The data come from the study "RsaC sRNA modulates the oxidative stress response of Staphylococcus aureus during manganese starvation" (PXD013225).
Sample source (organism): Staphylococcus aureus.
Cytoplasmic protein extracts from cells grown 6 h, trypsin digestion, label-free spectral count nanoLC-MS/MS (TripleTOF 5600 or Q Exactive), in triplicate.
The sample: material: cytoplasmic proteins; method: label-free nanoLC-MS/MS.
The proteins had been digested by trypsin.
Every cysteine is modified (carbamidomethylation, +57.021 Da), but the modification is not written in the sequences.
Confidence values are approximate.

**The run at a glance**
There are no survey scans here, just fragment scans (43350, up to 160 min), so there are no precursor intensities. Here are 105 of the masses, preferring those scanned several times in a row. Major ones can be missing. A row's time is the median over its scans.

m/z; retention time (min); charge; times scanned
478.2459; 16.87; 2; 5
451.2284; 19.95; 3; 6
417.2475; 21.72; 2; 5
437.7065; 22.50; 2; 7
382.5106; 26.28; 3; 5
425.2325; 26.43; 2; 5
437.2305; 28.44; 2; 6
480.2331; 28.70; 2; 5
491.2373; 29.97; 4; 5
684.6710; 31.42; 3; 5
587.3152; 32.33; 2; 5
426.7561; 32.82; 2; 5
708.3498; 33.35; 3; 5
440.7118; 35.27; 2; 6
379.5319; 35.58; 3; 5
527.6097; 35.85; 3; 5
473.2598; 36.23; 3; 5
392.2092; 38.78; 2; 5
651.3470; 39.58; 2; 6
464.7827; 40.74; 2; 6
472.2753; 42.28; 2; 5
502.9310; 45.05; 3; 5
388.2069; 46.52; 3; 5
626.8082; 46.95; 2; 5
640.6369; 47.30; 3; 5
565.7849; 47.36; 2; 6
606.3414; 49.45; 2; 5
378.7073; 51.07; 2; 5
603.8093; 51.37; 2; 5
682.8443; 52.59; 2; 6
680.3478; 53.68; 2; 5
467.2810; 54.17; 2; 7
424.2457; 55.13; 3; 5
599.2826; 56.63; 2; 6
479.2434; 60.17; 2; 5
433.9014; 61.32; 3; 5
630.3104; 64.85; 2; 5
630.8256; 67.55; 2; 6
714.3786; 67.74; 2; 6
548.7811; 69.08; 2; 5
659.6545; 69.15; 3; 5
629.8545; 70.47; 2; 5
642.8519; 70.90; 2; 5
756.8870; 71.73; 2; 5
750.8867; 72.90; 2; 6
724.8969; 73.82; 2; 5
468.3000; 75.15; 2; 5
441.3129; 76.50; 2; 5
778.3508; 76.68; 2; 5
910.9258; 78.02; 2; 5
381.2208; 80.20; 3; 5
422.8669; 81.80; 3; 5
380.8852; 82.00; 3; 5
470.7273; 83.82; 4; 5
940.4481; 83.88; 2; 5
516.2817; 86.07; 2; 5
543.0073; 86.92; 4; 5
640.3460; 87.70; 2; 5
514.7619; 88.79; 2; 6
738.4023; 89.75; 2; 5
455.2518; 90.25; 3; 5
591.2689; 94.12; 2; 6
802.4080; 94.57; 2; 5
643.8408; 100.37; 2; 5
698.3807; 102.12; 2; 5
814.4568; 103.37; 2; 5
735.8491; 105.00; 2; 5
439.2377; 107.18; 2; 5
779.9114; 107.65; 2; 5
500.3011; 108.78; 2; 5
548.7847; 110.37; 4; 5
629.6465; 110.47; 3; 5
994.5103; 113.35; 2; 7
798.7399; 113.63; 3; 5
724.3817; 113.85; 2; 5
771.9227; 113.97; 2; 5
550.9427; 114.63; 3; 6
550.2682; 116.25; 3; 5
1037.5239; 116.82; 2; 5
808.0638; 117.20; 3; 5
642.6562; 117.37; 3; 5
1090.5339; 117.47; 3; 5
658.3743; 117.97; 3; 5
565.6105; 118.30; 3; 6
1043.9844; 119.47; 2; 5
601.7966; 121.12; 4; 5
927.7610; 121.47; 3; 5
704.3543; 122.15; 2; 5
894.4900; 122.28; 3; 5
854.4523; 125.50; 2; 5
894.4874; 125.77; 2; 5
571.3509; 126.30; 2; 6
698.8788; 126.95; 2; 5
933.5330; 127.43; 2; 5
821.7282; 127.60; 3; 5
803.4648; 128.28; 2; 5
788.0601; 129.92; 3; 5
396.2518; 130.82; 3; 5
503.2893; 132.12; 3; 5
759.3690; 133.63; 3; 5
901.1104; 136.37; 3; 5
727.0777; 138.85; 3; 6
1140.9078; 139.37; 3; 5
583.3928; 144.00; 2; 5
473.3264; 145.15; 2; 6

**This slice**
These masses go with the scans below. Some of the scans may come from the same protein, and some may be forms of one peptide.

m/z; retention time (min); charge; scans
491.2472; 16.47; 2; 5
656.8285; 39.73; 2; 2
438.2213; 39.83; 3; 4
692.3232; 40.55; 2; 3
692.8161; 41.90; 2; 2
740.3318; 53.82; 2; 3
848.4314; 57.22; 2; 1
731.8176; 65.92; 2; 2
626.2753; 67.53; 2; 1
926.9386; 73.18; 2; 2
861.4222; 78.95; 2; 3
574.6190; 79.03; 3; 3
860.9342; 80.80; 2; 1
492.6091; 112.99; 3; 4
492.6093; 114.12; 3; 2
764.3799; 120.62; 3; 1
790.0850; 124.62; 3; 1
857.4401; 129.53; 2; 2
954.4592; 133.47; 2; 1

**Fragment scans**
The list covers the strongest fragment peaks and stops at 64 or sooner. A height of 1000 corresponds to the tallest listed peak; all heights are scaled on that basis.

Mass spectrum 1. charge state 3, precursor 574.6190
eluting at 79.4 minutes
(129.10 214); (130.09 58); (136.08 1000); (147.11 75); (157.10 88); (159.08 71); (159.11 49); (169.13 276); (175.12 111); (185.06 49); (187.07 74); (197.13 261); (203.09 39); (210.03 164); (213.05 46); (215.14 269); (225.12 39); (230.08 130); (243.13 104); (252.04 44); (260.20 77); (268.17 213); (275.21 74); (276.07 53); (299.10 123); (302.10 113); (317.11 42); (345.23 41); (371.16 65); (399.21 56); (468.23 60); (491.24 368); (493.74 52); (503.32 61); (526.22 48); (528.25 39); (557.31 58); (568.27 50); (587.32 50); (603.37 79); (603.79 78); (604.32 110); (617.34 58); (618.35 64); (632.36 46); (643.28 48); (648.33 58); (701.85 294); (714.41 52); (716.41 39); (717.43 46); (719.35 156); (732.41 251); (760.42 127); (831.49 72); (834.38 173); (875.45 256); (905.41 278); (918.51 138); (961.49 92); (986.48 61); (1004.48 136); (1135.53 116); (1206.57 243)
Interpretation: VGYPVAMEN[+0.9840]GAEEVKK
Posterior probability: 99%
Alternatives: none
Identified fragments: [(147.11, "y1"), (275.21, "y2"), (503.32, "y4"), (632.36, "y5"), (760.42, "y7"), (875.45, "y8"), (1004.48, "y9"), (1135.53, "y10"), (568.27, "y10++"), (1206.57, "y11"), (603.79, "y11++"), (701.85, "y13++"), (468.23, "y13+++"), (157.10, "b2"), (587.32, "b6"), (130.09, "y1-NH3"), (986.48, "y9-H2O"), (493.74, "y9-H2O++"), (399.21, "b4-H2O"), (129.10, "a2"), (268.17, "internal-PVA"), (302.10, "internal-EN[+0.9840]G"), (528.25, "internal-PVAME"), (643.28, "internal-PVAMEN[+0.9840]"), (136.08, "imm. Y")]

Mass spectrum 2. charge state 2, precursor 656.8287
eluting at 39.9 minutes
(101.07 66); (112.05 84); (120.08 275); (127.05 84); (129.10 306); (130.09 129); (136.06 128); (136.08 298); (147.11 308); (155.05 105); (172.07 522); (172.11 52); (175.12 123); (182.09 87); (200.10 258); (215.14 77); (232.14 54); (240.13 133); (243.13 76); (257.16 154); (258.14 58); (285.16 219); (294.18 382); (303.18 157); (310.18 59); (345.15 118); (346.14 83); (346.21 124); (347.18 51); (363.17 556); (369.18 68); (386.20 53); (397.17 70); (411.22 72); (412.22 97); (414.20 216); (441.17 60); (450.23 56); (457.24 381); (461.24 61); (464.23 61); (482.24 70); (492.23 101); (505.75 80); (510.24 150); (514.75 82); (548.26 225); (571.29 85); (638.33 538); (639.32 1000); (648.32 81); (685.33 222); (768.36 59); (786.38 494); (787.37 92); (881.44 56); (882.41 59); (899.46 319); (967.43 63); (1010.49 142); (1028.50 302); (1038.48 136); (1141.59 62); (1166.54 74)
Interpretation: GNIEITHSDAQK
Posterior probability: 99%
Alternatives: none
Identified fragments: [(147.11, "y1"), (346.21, "y3"), (461.24, "y4"), (548.26, "y5"), (685.33, "y6"), (786.38, "y7"), (899.46, "y8"), (450.23, "y8++"), (1028.50, "y9"), (514.75, "y9++"), (1141.59, "y10"), (571.29, "y10++"), (172.07, "b2"), (285.16, "b3"), (414.20, "b4"), (1038.48, "b10"), (1166.54, "b11"), (129.10, "y1-H2O"), (130.09, "y1-NH3"), (258.14, "y2-NH3"), (768.36, "y7-H2O"), (881.44, "y8-H2O"), (1010.49, "y9-H2O"), (505.75, "y9-H2O++"), (155.05, "b2-NH3"), (397.17, "b4-NH3"), (257.16, "a3"), (386.20, "a4"), (648.32, "precursor-NH3++"), (172.11, "internal-AQ-CO"), (200.10, "internal-AQ"), (215.14, "internal-IT"), (243.13, "internal-IE"), (441.17, "internal-THSD"), (101.07, "imm. Q")]

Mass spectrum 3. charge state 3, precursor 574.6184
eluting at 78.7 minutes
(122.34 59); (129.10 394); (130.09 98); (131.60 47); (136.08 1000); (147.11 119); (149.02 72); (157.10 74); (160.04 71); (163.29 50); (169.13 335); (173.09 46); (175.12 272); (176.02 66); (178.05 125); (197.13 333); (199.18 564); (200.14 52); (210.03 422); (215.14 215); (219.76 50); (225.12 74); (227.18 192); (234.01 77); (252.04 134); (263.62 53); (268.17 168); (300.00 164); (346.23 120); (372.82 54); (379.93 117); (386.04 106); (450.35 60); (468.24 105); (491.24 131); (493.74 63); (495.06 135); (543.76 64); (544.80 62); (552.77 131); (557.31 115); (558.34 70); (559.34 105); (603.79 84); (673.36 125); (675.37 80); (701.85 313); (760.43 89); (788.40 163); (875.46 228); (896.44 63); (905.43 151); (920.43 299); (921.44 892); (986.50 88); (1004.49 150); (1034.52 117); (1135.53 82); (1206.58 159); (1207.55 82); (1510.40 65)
Same precursor as scan 1. Recurring here: that scan's y7, y8, y9, y10, y11, y11++, y13++ and y13+++.
Interpretation: VGYPVAMEN[+0.9840]GAEEVKK
Posterior probability: 98%
Alternatives: none
Identified fragments: [(147.11, "y1"), (760.43, "y7"), (875.46, "y8"), (1004.49, "y9"), (1135.53, "y10"), (1206.58, "y11"), (603.79, "y11++"), (701.85, "y13++"), (468.24, "y13+++"), (157.10, "b2"), (130.09, "y1-NH3"), (493.74, "y9-H2O++"), (129.10, "a2"), (268.17, "internal-PVA"), (136.08, "imm. Y")]

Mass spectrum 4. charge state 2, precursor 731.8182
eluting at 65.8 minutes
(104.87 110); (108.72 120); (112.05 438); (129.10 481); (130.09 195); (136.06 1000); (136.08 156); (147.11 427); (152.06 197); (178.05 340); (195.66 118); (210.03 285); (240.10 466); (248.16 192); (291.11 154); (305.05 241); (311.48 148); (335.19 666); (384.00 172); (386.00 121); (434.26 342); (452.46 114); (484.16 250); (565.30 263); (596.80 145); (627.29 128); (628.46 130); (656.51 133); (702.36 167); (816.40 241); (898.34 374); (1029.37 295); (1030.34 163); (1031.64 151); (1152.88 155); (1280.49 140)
Interpretation: [-17.0265]-QQEDYNHMVSTK
Posterior probability: 99%
Alternatives: none
Identified fragments: [(147.11, "y1"), (248.16, "y2"), (335.19, "y3"), (434.26, "y4"), (565.30, "y5"), (702.36, "y6"), (816.40, "y7"), (240.10, "b2"), (484.16, "b4"), (898.34, "b7"), (1029.37, "b8"), (129.10, "y1-H2O"), (130.09, "y1-NH3"), (136.08, "imm. Y")]

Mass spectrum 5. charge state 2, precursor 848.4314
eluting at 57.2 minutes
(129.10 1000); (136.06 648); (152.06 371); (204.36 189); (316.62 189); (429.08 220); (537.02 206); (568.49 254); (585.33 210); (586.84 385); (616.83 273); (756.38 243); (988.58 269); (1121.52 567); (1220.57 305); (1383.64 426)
Interpretation: IAKYVTDTNENSGVGK
Posterior probability: 90%
Alternatives: none
Identified fragments: [(1121.52, "y11"), (1220.57, "y12"), (1383.64, "y13"), (756.38, "y14++"), (129.10, "y1-H2O")]

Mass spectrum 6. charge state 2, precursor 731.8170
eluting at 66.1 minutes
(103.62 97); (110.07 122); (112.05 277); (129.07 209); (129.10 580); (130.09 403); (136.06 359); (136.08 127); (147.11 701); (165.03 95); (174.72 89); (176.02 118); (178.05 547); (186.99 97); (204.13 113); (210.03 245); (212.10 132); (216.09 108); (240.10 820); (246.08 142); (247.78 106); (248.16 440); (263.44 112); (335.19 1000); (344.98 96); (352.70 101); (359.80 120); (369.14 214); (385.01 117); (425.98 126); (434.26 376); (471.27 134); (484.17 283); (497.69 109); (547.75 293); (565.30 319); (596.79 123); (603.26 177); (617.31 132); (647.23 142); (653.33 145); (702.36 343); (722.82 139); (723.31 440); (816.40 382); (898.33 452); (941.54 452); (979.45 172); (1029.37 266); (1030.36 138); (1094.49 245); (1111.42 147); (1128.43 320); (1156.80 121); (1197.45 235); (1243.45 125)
Same precursor as scan 4 and at about the same time. Recurring here: that scan's b8, y1, y2, y3, y4, y5, y6 and y7.
Interpretation: [-17.0265]-QQEDYNHMVSTK
Posterior probability: 99%
Alternatives: none
Identified fragments: [(147.11, "y1"), (248.16, "y2"), (335.19, "y3"), (434.26, "y4"), (565.30, "y5"), (702.36, "y6"), (816.40, "y7"), (1094.49, "y9"), (547.75, "y9++"), (240.10, "b2"), (369.14, "b3"), (484.17, "b4"), (647.23, "b5"), (898.33, "b7"), (1029.37, "b8"), (1128.43, "b9"), (129.10, "y1-H2O"), (130.09, "y1-NH3"), (603.26, "y10-H2O++"), (1111.42, "b9-NH3"), (1197.45, "b10-H2O"), (212.10, "a2"), (722.82, "precursor-H2O++"), (723.31, "precursor-NH3++"), (110.07, "imm. H"), (136.08, "imm. Y")]

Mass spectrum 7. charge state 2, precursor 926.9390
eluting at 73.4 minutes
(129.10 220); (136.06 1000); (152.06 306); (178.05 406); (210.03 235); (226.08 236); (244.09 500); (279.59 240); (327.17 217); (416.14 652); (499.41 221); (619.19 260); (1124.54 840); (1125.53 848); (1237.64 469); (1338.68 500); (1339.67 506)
Interpretation: NEGDVTISNYNQNSAVK
Posterior probability: 90%
Alternatives: none
Identified fragments: [(1124.54, "y10"), (1237.64, "y11"), (1338.68, "y12"), (244.09, "b2"), (416.14, "b4"), (129.10, "y1-H2O"), (226.08, "b2-H2O"), (1339.67, "y12 13C")]

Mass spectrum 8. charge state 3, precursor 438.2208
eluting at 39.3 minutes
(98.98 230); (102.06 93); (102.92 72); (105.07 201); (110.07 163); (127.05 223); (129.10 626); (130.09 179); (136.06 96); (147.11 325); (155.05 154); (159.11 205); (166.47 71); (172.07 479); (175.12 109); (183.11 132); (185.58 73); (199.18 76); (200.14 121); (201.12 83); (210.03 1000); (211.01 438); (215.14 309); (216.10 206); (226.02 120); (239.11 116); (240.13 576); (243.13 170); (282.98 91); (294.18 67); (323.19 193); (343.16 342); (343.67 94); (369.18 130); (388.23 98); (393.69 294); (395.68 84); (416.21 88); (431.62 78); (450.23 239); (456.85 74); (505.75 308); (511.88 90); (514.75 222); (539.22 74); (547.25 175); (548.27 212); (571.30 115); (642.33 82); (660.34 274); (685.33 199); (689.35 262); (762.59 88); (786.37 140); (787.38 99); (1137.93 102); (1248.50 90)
The same neutral mass as scan 2, at another charge. Recurring here: that scan's b2, y1, y5, y6, y7, y8++, y9++ and y10++.
Interpretation: GNIEITHSDAQK
Posterior probability: 99%
Alternatives: none
Identified fragments: [(147.11, "y1"), (548.27, "y5"), (685.33, "y6"), (343.16, "y6++"), (786.37, "y7"), (393.69, "y7++"), (450.23, "y8++"), (514.75, "y9++"), (571.30, "y10++"), (172.07, "b2"), (129.10, "y1-H2O"), (130.09, "y1-NH3"), (505.75, "y9-H2O++"), (155.05, "b2-NH3"), (102.06, "imm. E"), (110.07, "imm. H")]

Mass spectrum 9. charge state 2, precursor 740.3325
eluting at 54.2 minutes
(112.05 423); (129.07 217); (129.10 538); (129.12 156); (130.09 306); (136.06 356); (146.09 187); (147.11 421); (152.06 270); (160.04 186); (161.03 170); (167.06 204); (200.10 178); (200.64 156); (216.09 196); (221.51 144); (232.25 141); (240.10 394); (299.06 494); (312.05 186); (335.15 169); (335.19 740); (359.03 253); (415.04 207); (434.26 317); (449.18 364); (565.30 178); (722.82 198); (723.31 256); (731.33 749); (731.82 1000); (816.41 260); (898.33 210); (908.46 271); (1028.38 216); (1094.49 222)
Against scan 4, this peptide measures about 17.03 Da heavier. Recurring here: scan 4's y1, y3, y4, y5 and y7.
Interpretation: QQEDYNHMVSTK
Posterior probability: 99%
Alternatives: none
Identified fragments: [(147.11, "y1"), (335.19, "y3"), (434.26, "y4"), (565.30, "y5"), (816.41, "y7"), (1094.49, "y9"), (129.10, "y1-H2O"), (130.09, "y1-NH3"), (240.10, "b2-NH3"), (898.33, "b7-NH3"), (449.18, "b7-H2O++"), (1028.38, "b8-H2O"), (731.33, "precursor-H2O++"), (731.82, "precursor-NH3++")]

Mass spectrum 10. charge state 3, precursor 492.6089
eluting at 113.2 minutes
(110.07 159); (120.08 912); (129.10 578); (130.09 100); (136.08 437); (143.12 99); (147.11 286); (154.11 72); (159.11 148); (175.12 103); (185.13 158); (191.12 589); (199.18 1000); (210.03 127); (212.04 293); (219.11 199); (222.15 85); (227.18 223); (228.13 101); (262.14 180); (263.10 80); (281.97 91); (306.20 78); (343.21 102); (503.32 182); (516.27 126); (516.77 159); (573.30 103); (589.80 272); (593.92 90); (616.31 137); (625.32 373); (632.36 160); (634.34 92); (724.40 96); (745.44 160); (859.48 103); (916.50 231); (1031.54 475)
Interpretation: ILAFDGNLEKIDK
Posterior probability: 99%
Alternatives: none
Identified fragments: [(147.11, "y1"), (262.14, "y2"), (503.32, "y4"), (632.36, "y5"), (745.44, "y6"), (859.48, "y7"), (916.50, "y8"), (1031.54, "y9"), (516.27, "y9++"), (589.80, "y10++"), (625.32, "y11++"), (227.18, "b2"), (129.10, "y1-H2O"), (130.09, "y1-NH3"), (616.31, "y11-H2O++"), (199.18, "a2"), (185.13, "internal-LA"), (191.12, "internal-AF-CO"), (219.11, "internal-AF"), (228.13, "internal-NL"), (263.10, "internal-FD"), (120.08, "imm. F"), (516.77, "y9++ 13C")]

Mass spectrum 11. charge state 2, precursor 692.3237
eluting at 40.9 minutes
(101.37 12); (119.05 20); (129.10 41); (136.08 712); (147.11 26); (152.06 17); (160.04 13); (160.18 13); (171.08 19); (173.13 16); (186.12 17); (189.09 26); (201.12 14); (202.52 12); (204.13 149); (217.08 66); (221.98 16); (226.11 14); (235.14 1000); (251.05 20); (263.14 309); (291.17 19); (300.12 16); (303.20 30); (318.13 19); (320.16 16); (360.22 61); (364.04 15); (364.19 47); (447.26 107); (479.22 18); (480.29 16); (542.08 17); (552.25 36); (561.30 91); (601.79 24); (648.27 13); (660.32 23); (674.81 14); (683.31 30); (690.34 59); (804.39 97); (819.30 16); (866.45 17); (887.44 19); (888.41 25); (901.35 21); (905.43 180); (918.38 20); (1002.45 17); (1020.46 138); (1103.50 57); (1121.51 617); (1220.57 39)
Interpretation: YVTDTNENSGVGK
Posterior probability: 99%
Alternatives: none
Identified fragments: [(147.11, "y1"), (204.13, "y2"), (303.20, "y3"), (360.22, "y4"), (447.26, "y5"), (561.30, "y6"), (690.34, "y7"), (804.39, "y8"), (905.43, "y9"), (1020.46, "y10"), (1121.51, "y11"), (1220.57, "y12"), (263.14, "b2"), (364.19, "b3"), (479.22, "b4"), (129.10, "y1-H2O"), (186.12, "y2-H2O"), (888.41, "y9-NH3"), (1002.45, "y10-H2O"), (1103.50, "y11-H2O"), (552.25, "y11-H2O++"), (601.79, "y12-H2O++"), (235.14, "a2"), (683.31, "precursor-H2O++"), (173.13, "internal-VT-CO"), (189.09, "internal-TD-CO"), (201.12, "internal-VT"), (217.08, "internal-TD"), (300.12, "internal-TDT-H2O"), (318.13, "internal-TDT"), (136.08, "imm. Y")]

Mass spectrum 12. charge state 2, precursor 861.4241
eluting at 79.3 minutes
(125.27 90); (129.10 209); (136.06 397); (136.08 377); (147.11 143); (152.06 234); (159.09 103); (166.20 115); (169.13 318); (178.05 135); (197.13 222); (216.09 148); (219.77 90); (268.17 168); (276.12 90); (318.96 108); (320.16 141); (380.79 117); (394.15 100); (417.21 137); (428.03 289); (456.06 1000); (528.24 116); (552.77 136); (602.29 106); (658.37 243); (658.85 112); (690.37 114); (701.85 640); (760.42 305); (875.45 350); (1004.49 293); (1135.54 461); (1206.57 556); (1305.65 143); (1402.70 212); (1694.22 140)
The same neutral mass as scan 3, at another charge. Shared peaks include that scan's y1, y7, y8, y9, y10, y11 and y13++.
Interpretation: VGYPVAMEN[+0.9840]GAEEVKK
Posterior probability: 99%
Alternatives: none
Identified fragments: [(147.11, "y1"), (760.42, "y7"), (875.45, "y8"), (1004.49, "y9"), (1135.54, "y10"), (1206.57, "y11"), (1305.65, "y12"), (1402.70, "y13"), (701.85, "y13++"), (320.16, "b3"), (417.21, "b4"), (129.10, "a2"), (169.13, "internal-PV-CO"), (197.13, "internal-PV"), (268.17, "internal-PVA"), (136.08, "imm. Y")]

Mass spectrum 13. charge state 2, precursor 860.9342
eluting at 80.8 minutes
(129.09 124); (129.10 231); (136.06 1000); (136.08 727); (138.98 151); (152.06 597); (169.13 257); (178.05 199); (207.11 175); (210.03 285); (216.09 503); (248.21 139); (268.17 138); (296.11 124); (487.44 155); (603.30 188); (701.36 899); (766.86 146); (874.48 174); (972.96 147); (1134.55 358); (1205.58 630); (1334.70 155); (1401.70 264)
Compared with scan 3, this peptide measures about 0.98 Da lighter. Shifted by that mass, divided by the ion's charge: scan 3's y8 to 874.48, y10 to 1134.55, y11 to 1205.58, y11++ to 603.30, y13++ to 701.36.
Interpretation: VGYPVAMENGAEEVKK
Posterior probability: 90%
Alternatives: none
Identified fragments: [(874.48, "y8"), (1134.55, "y10"), (1205.58, "y11"), (603.30, "y11++"), (1401.70, "y13"), (701.36, "y13++"), (129.10, "a2"), (268.17, "internal-PVA"), (136.08, "imm. Y")]

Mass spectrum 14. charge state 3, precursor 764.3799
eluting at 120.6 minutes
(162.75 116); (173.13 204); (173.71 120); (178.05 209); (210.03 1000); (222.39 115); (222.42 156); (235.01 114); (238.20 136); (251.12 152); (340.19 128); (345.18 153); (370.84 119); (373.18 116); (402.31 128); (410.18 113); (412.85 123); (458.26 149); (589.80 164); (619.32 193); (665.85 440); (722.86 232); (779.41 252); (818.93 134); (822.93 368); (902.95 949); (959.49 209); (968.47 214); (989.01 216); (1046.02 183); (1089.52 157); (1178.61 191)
Interpretation: no reliable match

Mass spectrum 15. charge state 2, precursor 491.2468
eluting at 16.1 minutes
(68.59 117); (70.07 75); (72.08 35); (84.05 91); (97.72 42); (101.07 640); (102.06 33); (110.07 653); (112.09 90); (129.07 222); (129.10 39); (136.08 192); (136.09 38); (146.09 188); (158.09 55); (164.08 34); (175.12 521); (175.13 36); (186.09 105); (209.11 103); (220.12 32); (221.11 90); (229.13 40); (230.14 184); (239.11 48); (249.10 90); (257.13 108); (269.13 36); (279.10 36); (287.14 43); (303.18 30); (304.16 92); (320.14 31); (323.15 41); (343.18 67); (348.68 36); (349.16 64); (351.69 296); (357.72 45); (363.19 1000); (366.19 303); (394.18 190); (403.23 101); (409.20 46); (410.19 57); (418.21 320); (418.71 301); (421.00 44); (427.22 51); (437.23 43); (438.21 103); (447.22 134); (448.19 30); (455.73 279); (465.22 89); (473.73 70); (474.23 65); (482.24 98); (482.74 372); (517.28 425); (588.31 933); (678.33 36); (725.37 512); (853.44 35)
Interpretation: AGQHANVER
Posterior probability: 99%
Alternatives: none
Identified fragments: [(175.12, "y1"), (304.16, "y2"), (403.23, "y3"), (517.28, "y4"), (588.31, "y5"), (725.37, "y6"), (363.19, "y6++"), (427.22, "y7++"), (455.73, "y8++"), (129.07, "b2"), (257.13, "b3"), (394.18, "b4"), (465.22, "b5"), (678.33, "b7"), (158.09, "y1-NH3"), (287.14, "y2-NH3"), (418.21, "y7-H2O++"), (418.71, "y7-NH3++"), (239.11, "b3-H2O"), (447.22, "b5-H2O"), (448.19, "b5-NH3"), (101.07, "a2"), (229.13, "a3"), (366.19, "a4"), (437.23, "a5"), (482.24, "precursor-H2O++"), (482.74, "precursor-NH3++"), (186.09, "internal-GQ"), (209.11, "internal-HA"), (323.15, "internal-GQH"), (72.08, "imm. V"), (84.05, "imm. E-H2O"), (102.06, "imm. E"), (110.07, "imm. H"), (112.09, "imm. R-NH3")]

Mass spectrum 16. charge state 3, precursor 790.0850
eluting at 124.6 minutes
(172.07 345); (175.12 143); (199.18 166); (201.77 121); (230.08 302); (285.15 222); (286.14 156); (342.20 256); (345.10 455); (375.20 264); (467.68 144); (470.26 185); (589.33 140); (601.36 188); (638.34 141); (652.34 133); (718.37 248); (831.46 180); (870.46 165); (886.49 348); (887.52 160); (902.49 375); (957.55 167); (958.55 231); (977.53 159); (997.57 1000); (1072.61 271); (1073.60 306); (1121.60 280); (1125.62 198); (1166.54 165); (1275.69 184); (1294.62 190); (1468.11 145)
Interpretation: GNIEITHSDAQKGIALETIAER isolated at M+2
Posterior probability: 90%
Alternatives: none
Identified fragments: [(175.12, "y1"), (375.20, "y3"), (589.33, "y5"), (718.37, "y6"), (831.46, "y7"), (902.49, "y8"), (1072.61, "y10"), (172.07, "b2"), (285.15, "b3"), (1166.54, "b11"), (1294.62, "b12"), (997.57, "y9-H2O"), (470.26, "internal-NIEI"), (1073.60, "y10 13C")]

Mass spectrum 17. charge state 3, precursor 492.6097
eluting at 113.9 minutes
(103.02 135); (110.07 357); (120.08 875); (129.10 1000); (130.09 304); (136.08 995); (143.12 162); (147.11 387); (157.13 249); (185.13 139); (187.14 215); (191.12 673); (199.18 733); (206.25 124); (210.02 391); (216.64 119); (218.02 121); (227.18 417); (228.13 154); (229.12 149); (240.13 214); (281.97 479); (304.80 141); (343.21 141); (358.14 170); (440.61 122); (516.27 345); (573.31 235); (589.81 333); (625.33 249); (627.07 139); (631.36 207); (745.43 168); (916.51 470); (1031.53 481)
Same precursor as scan 10. Recurring here: that scan's b2, y1, y6, y8, y9, y9++, y10++ and y11++.
Interpretation: ILAFDGNLEKIDK
Posterior probability: 99%
Alternatives: none
Identified fragments: [(147.11, "y1"), (745.43, "y6"), (916.51, "y8"), (1031.53, "y9"), (516.27, "y9++"), (589.81, "y10++"), (625.33, "y11++"), (227.18, "b2"), (129.10, "y1-H2O"), (130.09, "y1-NH3"), (199.18, "a2"), (157.13, "internal-LA-CO"), (185.13, "internal-LA"), (228.13, "internal-NL"), (229.12, "internal-ID"), (120.08, "imm. F")]

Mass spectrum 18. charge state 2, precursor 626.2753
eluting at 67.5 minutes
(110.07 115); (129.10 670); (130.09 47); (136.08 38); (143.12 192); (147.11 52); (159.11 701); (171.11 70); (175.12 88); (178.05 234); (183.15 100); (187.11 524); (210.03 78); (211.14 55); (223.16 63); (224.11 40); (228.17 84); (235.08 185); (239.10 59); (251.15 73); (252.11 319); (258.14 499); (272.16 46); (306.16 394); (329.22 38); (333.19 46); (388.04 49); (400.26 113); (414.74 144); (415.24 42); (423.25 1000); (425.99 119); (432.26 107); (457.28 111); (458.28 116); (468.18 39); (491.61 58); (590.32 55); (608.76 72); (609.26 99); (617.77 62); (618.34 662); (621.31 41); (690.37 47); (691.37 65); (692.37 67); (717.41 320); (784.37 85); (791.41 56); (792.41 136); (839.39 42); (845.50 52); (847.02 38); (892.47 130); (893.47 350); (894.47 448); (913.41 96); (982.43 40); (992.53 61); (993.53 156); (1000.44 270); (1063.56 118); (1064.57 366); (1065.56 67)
Interpretation: NHSEYVTDMR
Posterior probability: 99%
Alternatives: none
Identified fragments: [(175.12, "y1"), (306.16, "y2"), (621.31, "y5"), (784.37, "y6"), (913.41, "y7"), (1000.44, "y8"), (252.11, "b2"), (468.18, "b4"), (982.43, "y8-H2O"), (235.08, "b2-NH3"), (224.11, "a2"), (617.77, "precursor-NH3++"), (110.07, "imm. H"), (136.08, "imm. Y")]

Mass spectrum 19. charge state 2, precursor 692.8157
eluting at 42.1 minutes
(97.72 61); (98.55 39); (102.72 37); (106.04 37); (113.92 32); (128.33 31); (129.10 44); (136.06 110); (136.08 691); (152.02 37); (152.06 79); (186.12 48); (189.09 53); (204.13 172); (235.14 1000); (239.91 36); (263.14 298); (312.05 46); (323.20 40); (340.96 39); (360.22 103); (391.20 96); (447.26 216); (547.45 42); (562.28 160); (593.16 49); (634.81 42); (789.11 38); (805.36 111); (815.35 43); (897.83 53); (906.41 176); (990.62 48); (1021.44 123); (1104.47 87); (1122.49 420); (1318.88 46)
Relative to scan 11, the neutral mass is about 0.98 Da heavier. Recurring here: that scan's b2, y2, y4 and y5. Moved by the same mass: that scan's y6 to 562.28, y8 to 805.36, y9 to 906.41, y10 to 1021.44, y11 to 1122.49.
Interpretation: YVTDTNEN[+0.9840]SGVGK
Posterior probability: 98%
Alternatives: none
Identified fragments: [(204.13, "y2"), (360.22, "y4"), (447.26, "y5"), (562.28, "y6"), (805.36, "y8"), (906.41, "y9"), (1021.44, "y10"), (1122.49, "y11"), (263.14, "b2"), (129.10, "y1-H2O"), (186.12, "y2-H2O"), (1104.47, "y11-H2O"), (235.14, "a2"), (136.08, "imm. Y")]

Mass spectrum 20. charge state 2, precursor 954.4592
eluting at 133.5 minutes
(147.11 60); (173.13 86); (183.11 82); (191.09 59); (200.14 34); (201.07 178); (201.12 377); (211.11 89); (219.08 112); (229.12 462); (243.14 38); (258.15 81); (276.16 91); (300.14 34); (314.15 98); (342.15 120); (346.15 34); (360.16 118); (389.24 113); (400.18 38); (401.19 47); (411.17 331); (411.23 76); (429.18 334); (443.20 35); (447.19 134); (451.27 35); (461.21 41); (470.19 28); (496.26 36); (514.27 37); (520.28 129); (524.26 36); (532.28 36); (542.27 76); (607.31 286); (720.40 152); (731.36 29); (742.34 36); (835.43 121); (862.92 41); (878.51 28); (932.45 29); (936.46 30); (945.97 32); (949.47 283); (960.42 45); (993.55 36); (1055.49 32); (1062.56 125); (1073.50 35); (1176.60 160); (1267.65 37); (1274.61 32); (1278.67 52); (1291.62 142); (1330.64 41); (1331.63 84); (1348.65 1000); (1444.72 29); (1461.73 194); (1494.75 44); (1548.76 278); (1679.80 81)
Interpretation: EVMSIGDNLNDLSMLEK
Posterior probability: 99%
Alternatives: none
Identified fragments: [(147.11, "y1"), (276.16, "y2"), (389.24, "y3"), (520.28, "y4"), (607.31, "y5"), (720.40, "y6"), (835.43, "y7"), (949.47, "y8"), (1062.56, "y9"), (1176.60, "y10"), (1291.62, "y11"), (1348.65, "y12"), (1461.73, "y13"), (1548.76, "y14"), (1679.80, "y15"), (229.12, "b2"), (360.16, "b3"), (447.19, "b4"), (1073.50, "b10"), (258.15, "y2-H2O"), (1274.61, "y11-NH3"), (1330.64, "y12-H2O"), (1331.63, "y12-NH3"), (211.11, "b2-H2O"), (342.15, "b3-H2O"), (429.18, "b4-H2O"), (542.27, "b5-H2O"), (1055.49, "b10-H2O"), (201.12, "a2"), (191.09, "internal-MS-CO"), (201.07, "internal-MS-H2O"), (219.08, "internal-MS"), (243.14, "internal-LE"), (400.18, "internal-IGDN"), (461.21, "internal-SMLE")]

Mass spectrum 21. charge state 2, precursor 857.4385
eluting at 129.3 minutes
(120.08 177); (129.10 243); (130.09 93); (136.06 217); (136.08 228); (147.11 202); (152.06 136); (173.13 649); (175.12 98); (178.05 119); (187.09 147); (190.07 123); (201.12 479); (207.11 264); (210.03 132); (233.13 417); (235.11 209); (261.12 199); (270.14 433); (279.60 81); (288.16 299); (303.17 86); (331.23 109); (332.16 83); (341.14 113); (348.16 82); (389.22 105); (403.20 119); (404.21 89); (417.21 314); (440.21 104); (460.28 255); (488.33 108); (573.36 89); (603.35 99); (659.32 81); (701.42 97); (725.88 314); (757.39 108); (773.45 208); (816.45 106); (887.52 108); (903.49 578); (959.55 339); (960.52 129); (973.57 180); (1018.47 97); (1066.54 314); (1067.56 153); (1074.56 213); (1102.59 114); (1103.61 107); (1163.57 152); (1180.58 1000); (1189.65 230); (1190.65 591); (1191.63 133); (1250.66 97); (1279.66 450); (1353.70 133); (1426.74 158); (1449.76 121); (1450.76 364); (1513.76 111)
Interpretation: SLSFVNYSDQIEAIK
Posterior probability: 99%
Alternatives: none
Identified fragments: [(147.11, "y1"), (331.23, "y3"), (460.28, "y4"), (573.36, "y5"), (701.42, "y6"), (816.45, "y7"), (903.49, "y8"), (1066.54, "y9"), (1180.58, "y10"), (1279.66, "y11"), (1426.74, "y12"), (1513.76, "y13"), (757.39, "y13++"), (201.12, "b2"), (288.16, "b3"), (129.10, "y1-H2O"), (130.09, "y1-NH3"), (1163.57, "y10-NH3"), (270.14, "b3-H2O"), (417.21, "b4-H2O"), (173.13, "a2"), (207.11, "internal-SF-CO"), (235.11, "internal-SF"), (120.08, "imm. F"), (136.08, "imm. Y")]

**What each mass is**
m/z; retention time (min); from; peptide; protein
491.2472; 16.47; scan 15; AGQHANVER; Cof-type HAD-IIB family hydrolase (A0A844RAN4)
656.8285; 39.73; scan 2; GNIEITHSDAQK; Cof-type HAD-IIB family hydrolase (A0A844RAN4)
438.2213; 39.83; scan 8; GNIEITHSDAQK; Cof-type HAD-IIB family hydrolase (A0A844RAN4)
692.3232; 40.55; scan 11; YVTDTNENSGVGK; Cof-type HAD-IIB family hydrolase (A0A844RAN4)
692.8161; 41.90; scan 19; YVTDTNEN[+0.9840]SGVGK; Cof-type HAD-IIB family hydrolase (A0A844RAN4)
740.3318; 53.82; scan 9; QQEDYNHMVSTK; NERD domain-containing protein (A0A641A525)
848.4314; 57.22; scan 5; IAKYVTDTNENSGVGK; Cof-type HAD-IIB family hydrolase (A0A844RAN4)
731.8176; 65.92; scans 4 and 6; [-17.0265]-QQEDYNHMVSTK; NERD domain-containing protein (A0A641A525)
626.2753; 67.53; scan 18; NHSEYVTDMR; NERD domain-containing protein (A0A641A525)
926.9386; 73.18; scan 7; NEGDVTISNYNQNSAVK; NERD domain-containing protein (A0A641A525)
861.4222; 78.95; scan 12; VGYPVAMEN[+0.9840]GAEEVKK; Cof-type HAD-IIB family hydrolase (A0A844RAN4)
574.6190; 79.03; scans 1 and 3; VGYPVAMEN[+0.9840]GAEEVKK; Cof-type HAD-IIB family hydrolase (A0A844RAN4)
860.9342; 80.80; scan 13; VGYPVAMENGAEEVKK; Cof-type HAD-IIB family hydrolase (A0A844RAN4)
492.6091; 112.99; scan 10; ILAFDGNLEKIDK; Cof-type HAD-IIB family hydrolase (A0A844RAN4)
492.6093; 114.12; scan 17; ILAFDGNLEKIDK; Cof-type HAD-IIB family hydrolase (A0A844RAN4)
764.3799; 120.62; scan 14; unlabelled; -
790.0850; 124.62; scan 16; GNIEITHSDAQKGIALETIAER isolated at M+2; Cof-type HAD-IIB family hydrolase (A0A844RAN4)
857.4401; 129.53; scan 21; SLSFVNYSDQIEAIK; NERD domain-containing protein (A0A641A525)
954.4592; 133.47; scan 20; EVMSIGDNLNDLSMLEK; Cof-type HAD-IIB family hydrolase (A0A844RAN4)

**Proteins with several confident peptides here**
- Scans 1, 2, 3, 5, 8, 10, 11, 12, 13, 15, 16, 17, 19 and 20: 8 peptides of Cof-type HAD-IIB family hydrolase (GO942_12680, A0A844RAN4). These scans cover residues 129-137, 171-183, 202-223 and 230-278 of its 289 residues.
- Scans 4, 6, 7, 9, 18 and 21: 4 peptides of NERD domain-containing protein (D7S40_11660, A0A641A525). These scans cover residues 72-83, 96-105, 207-221 and 247-263 of its 302 residues.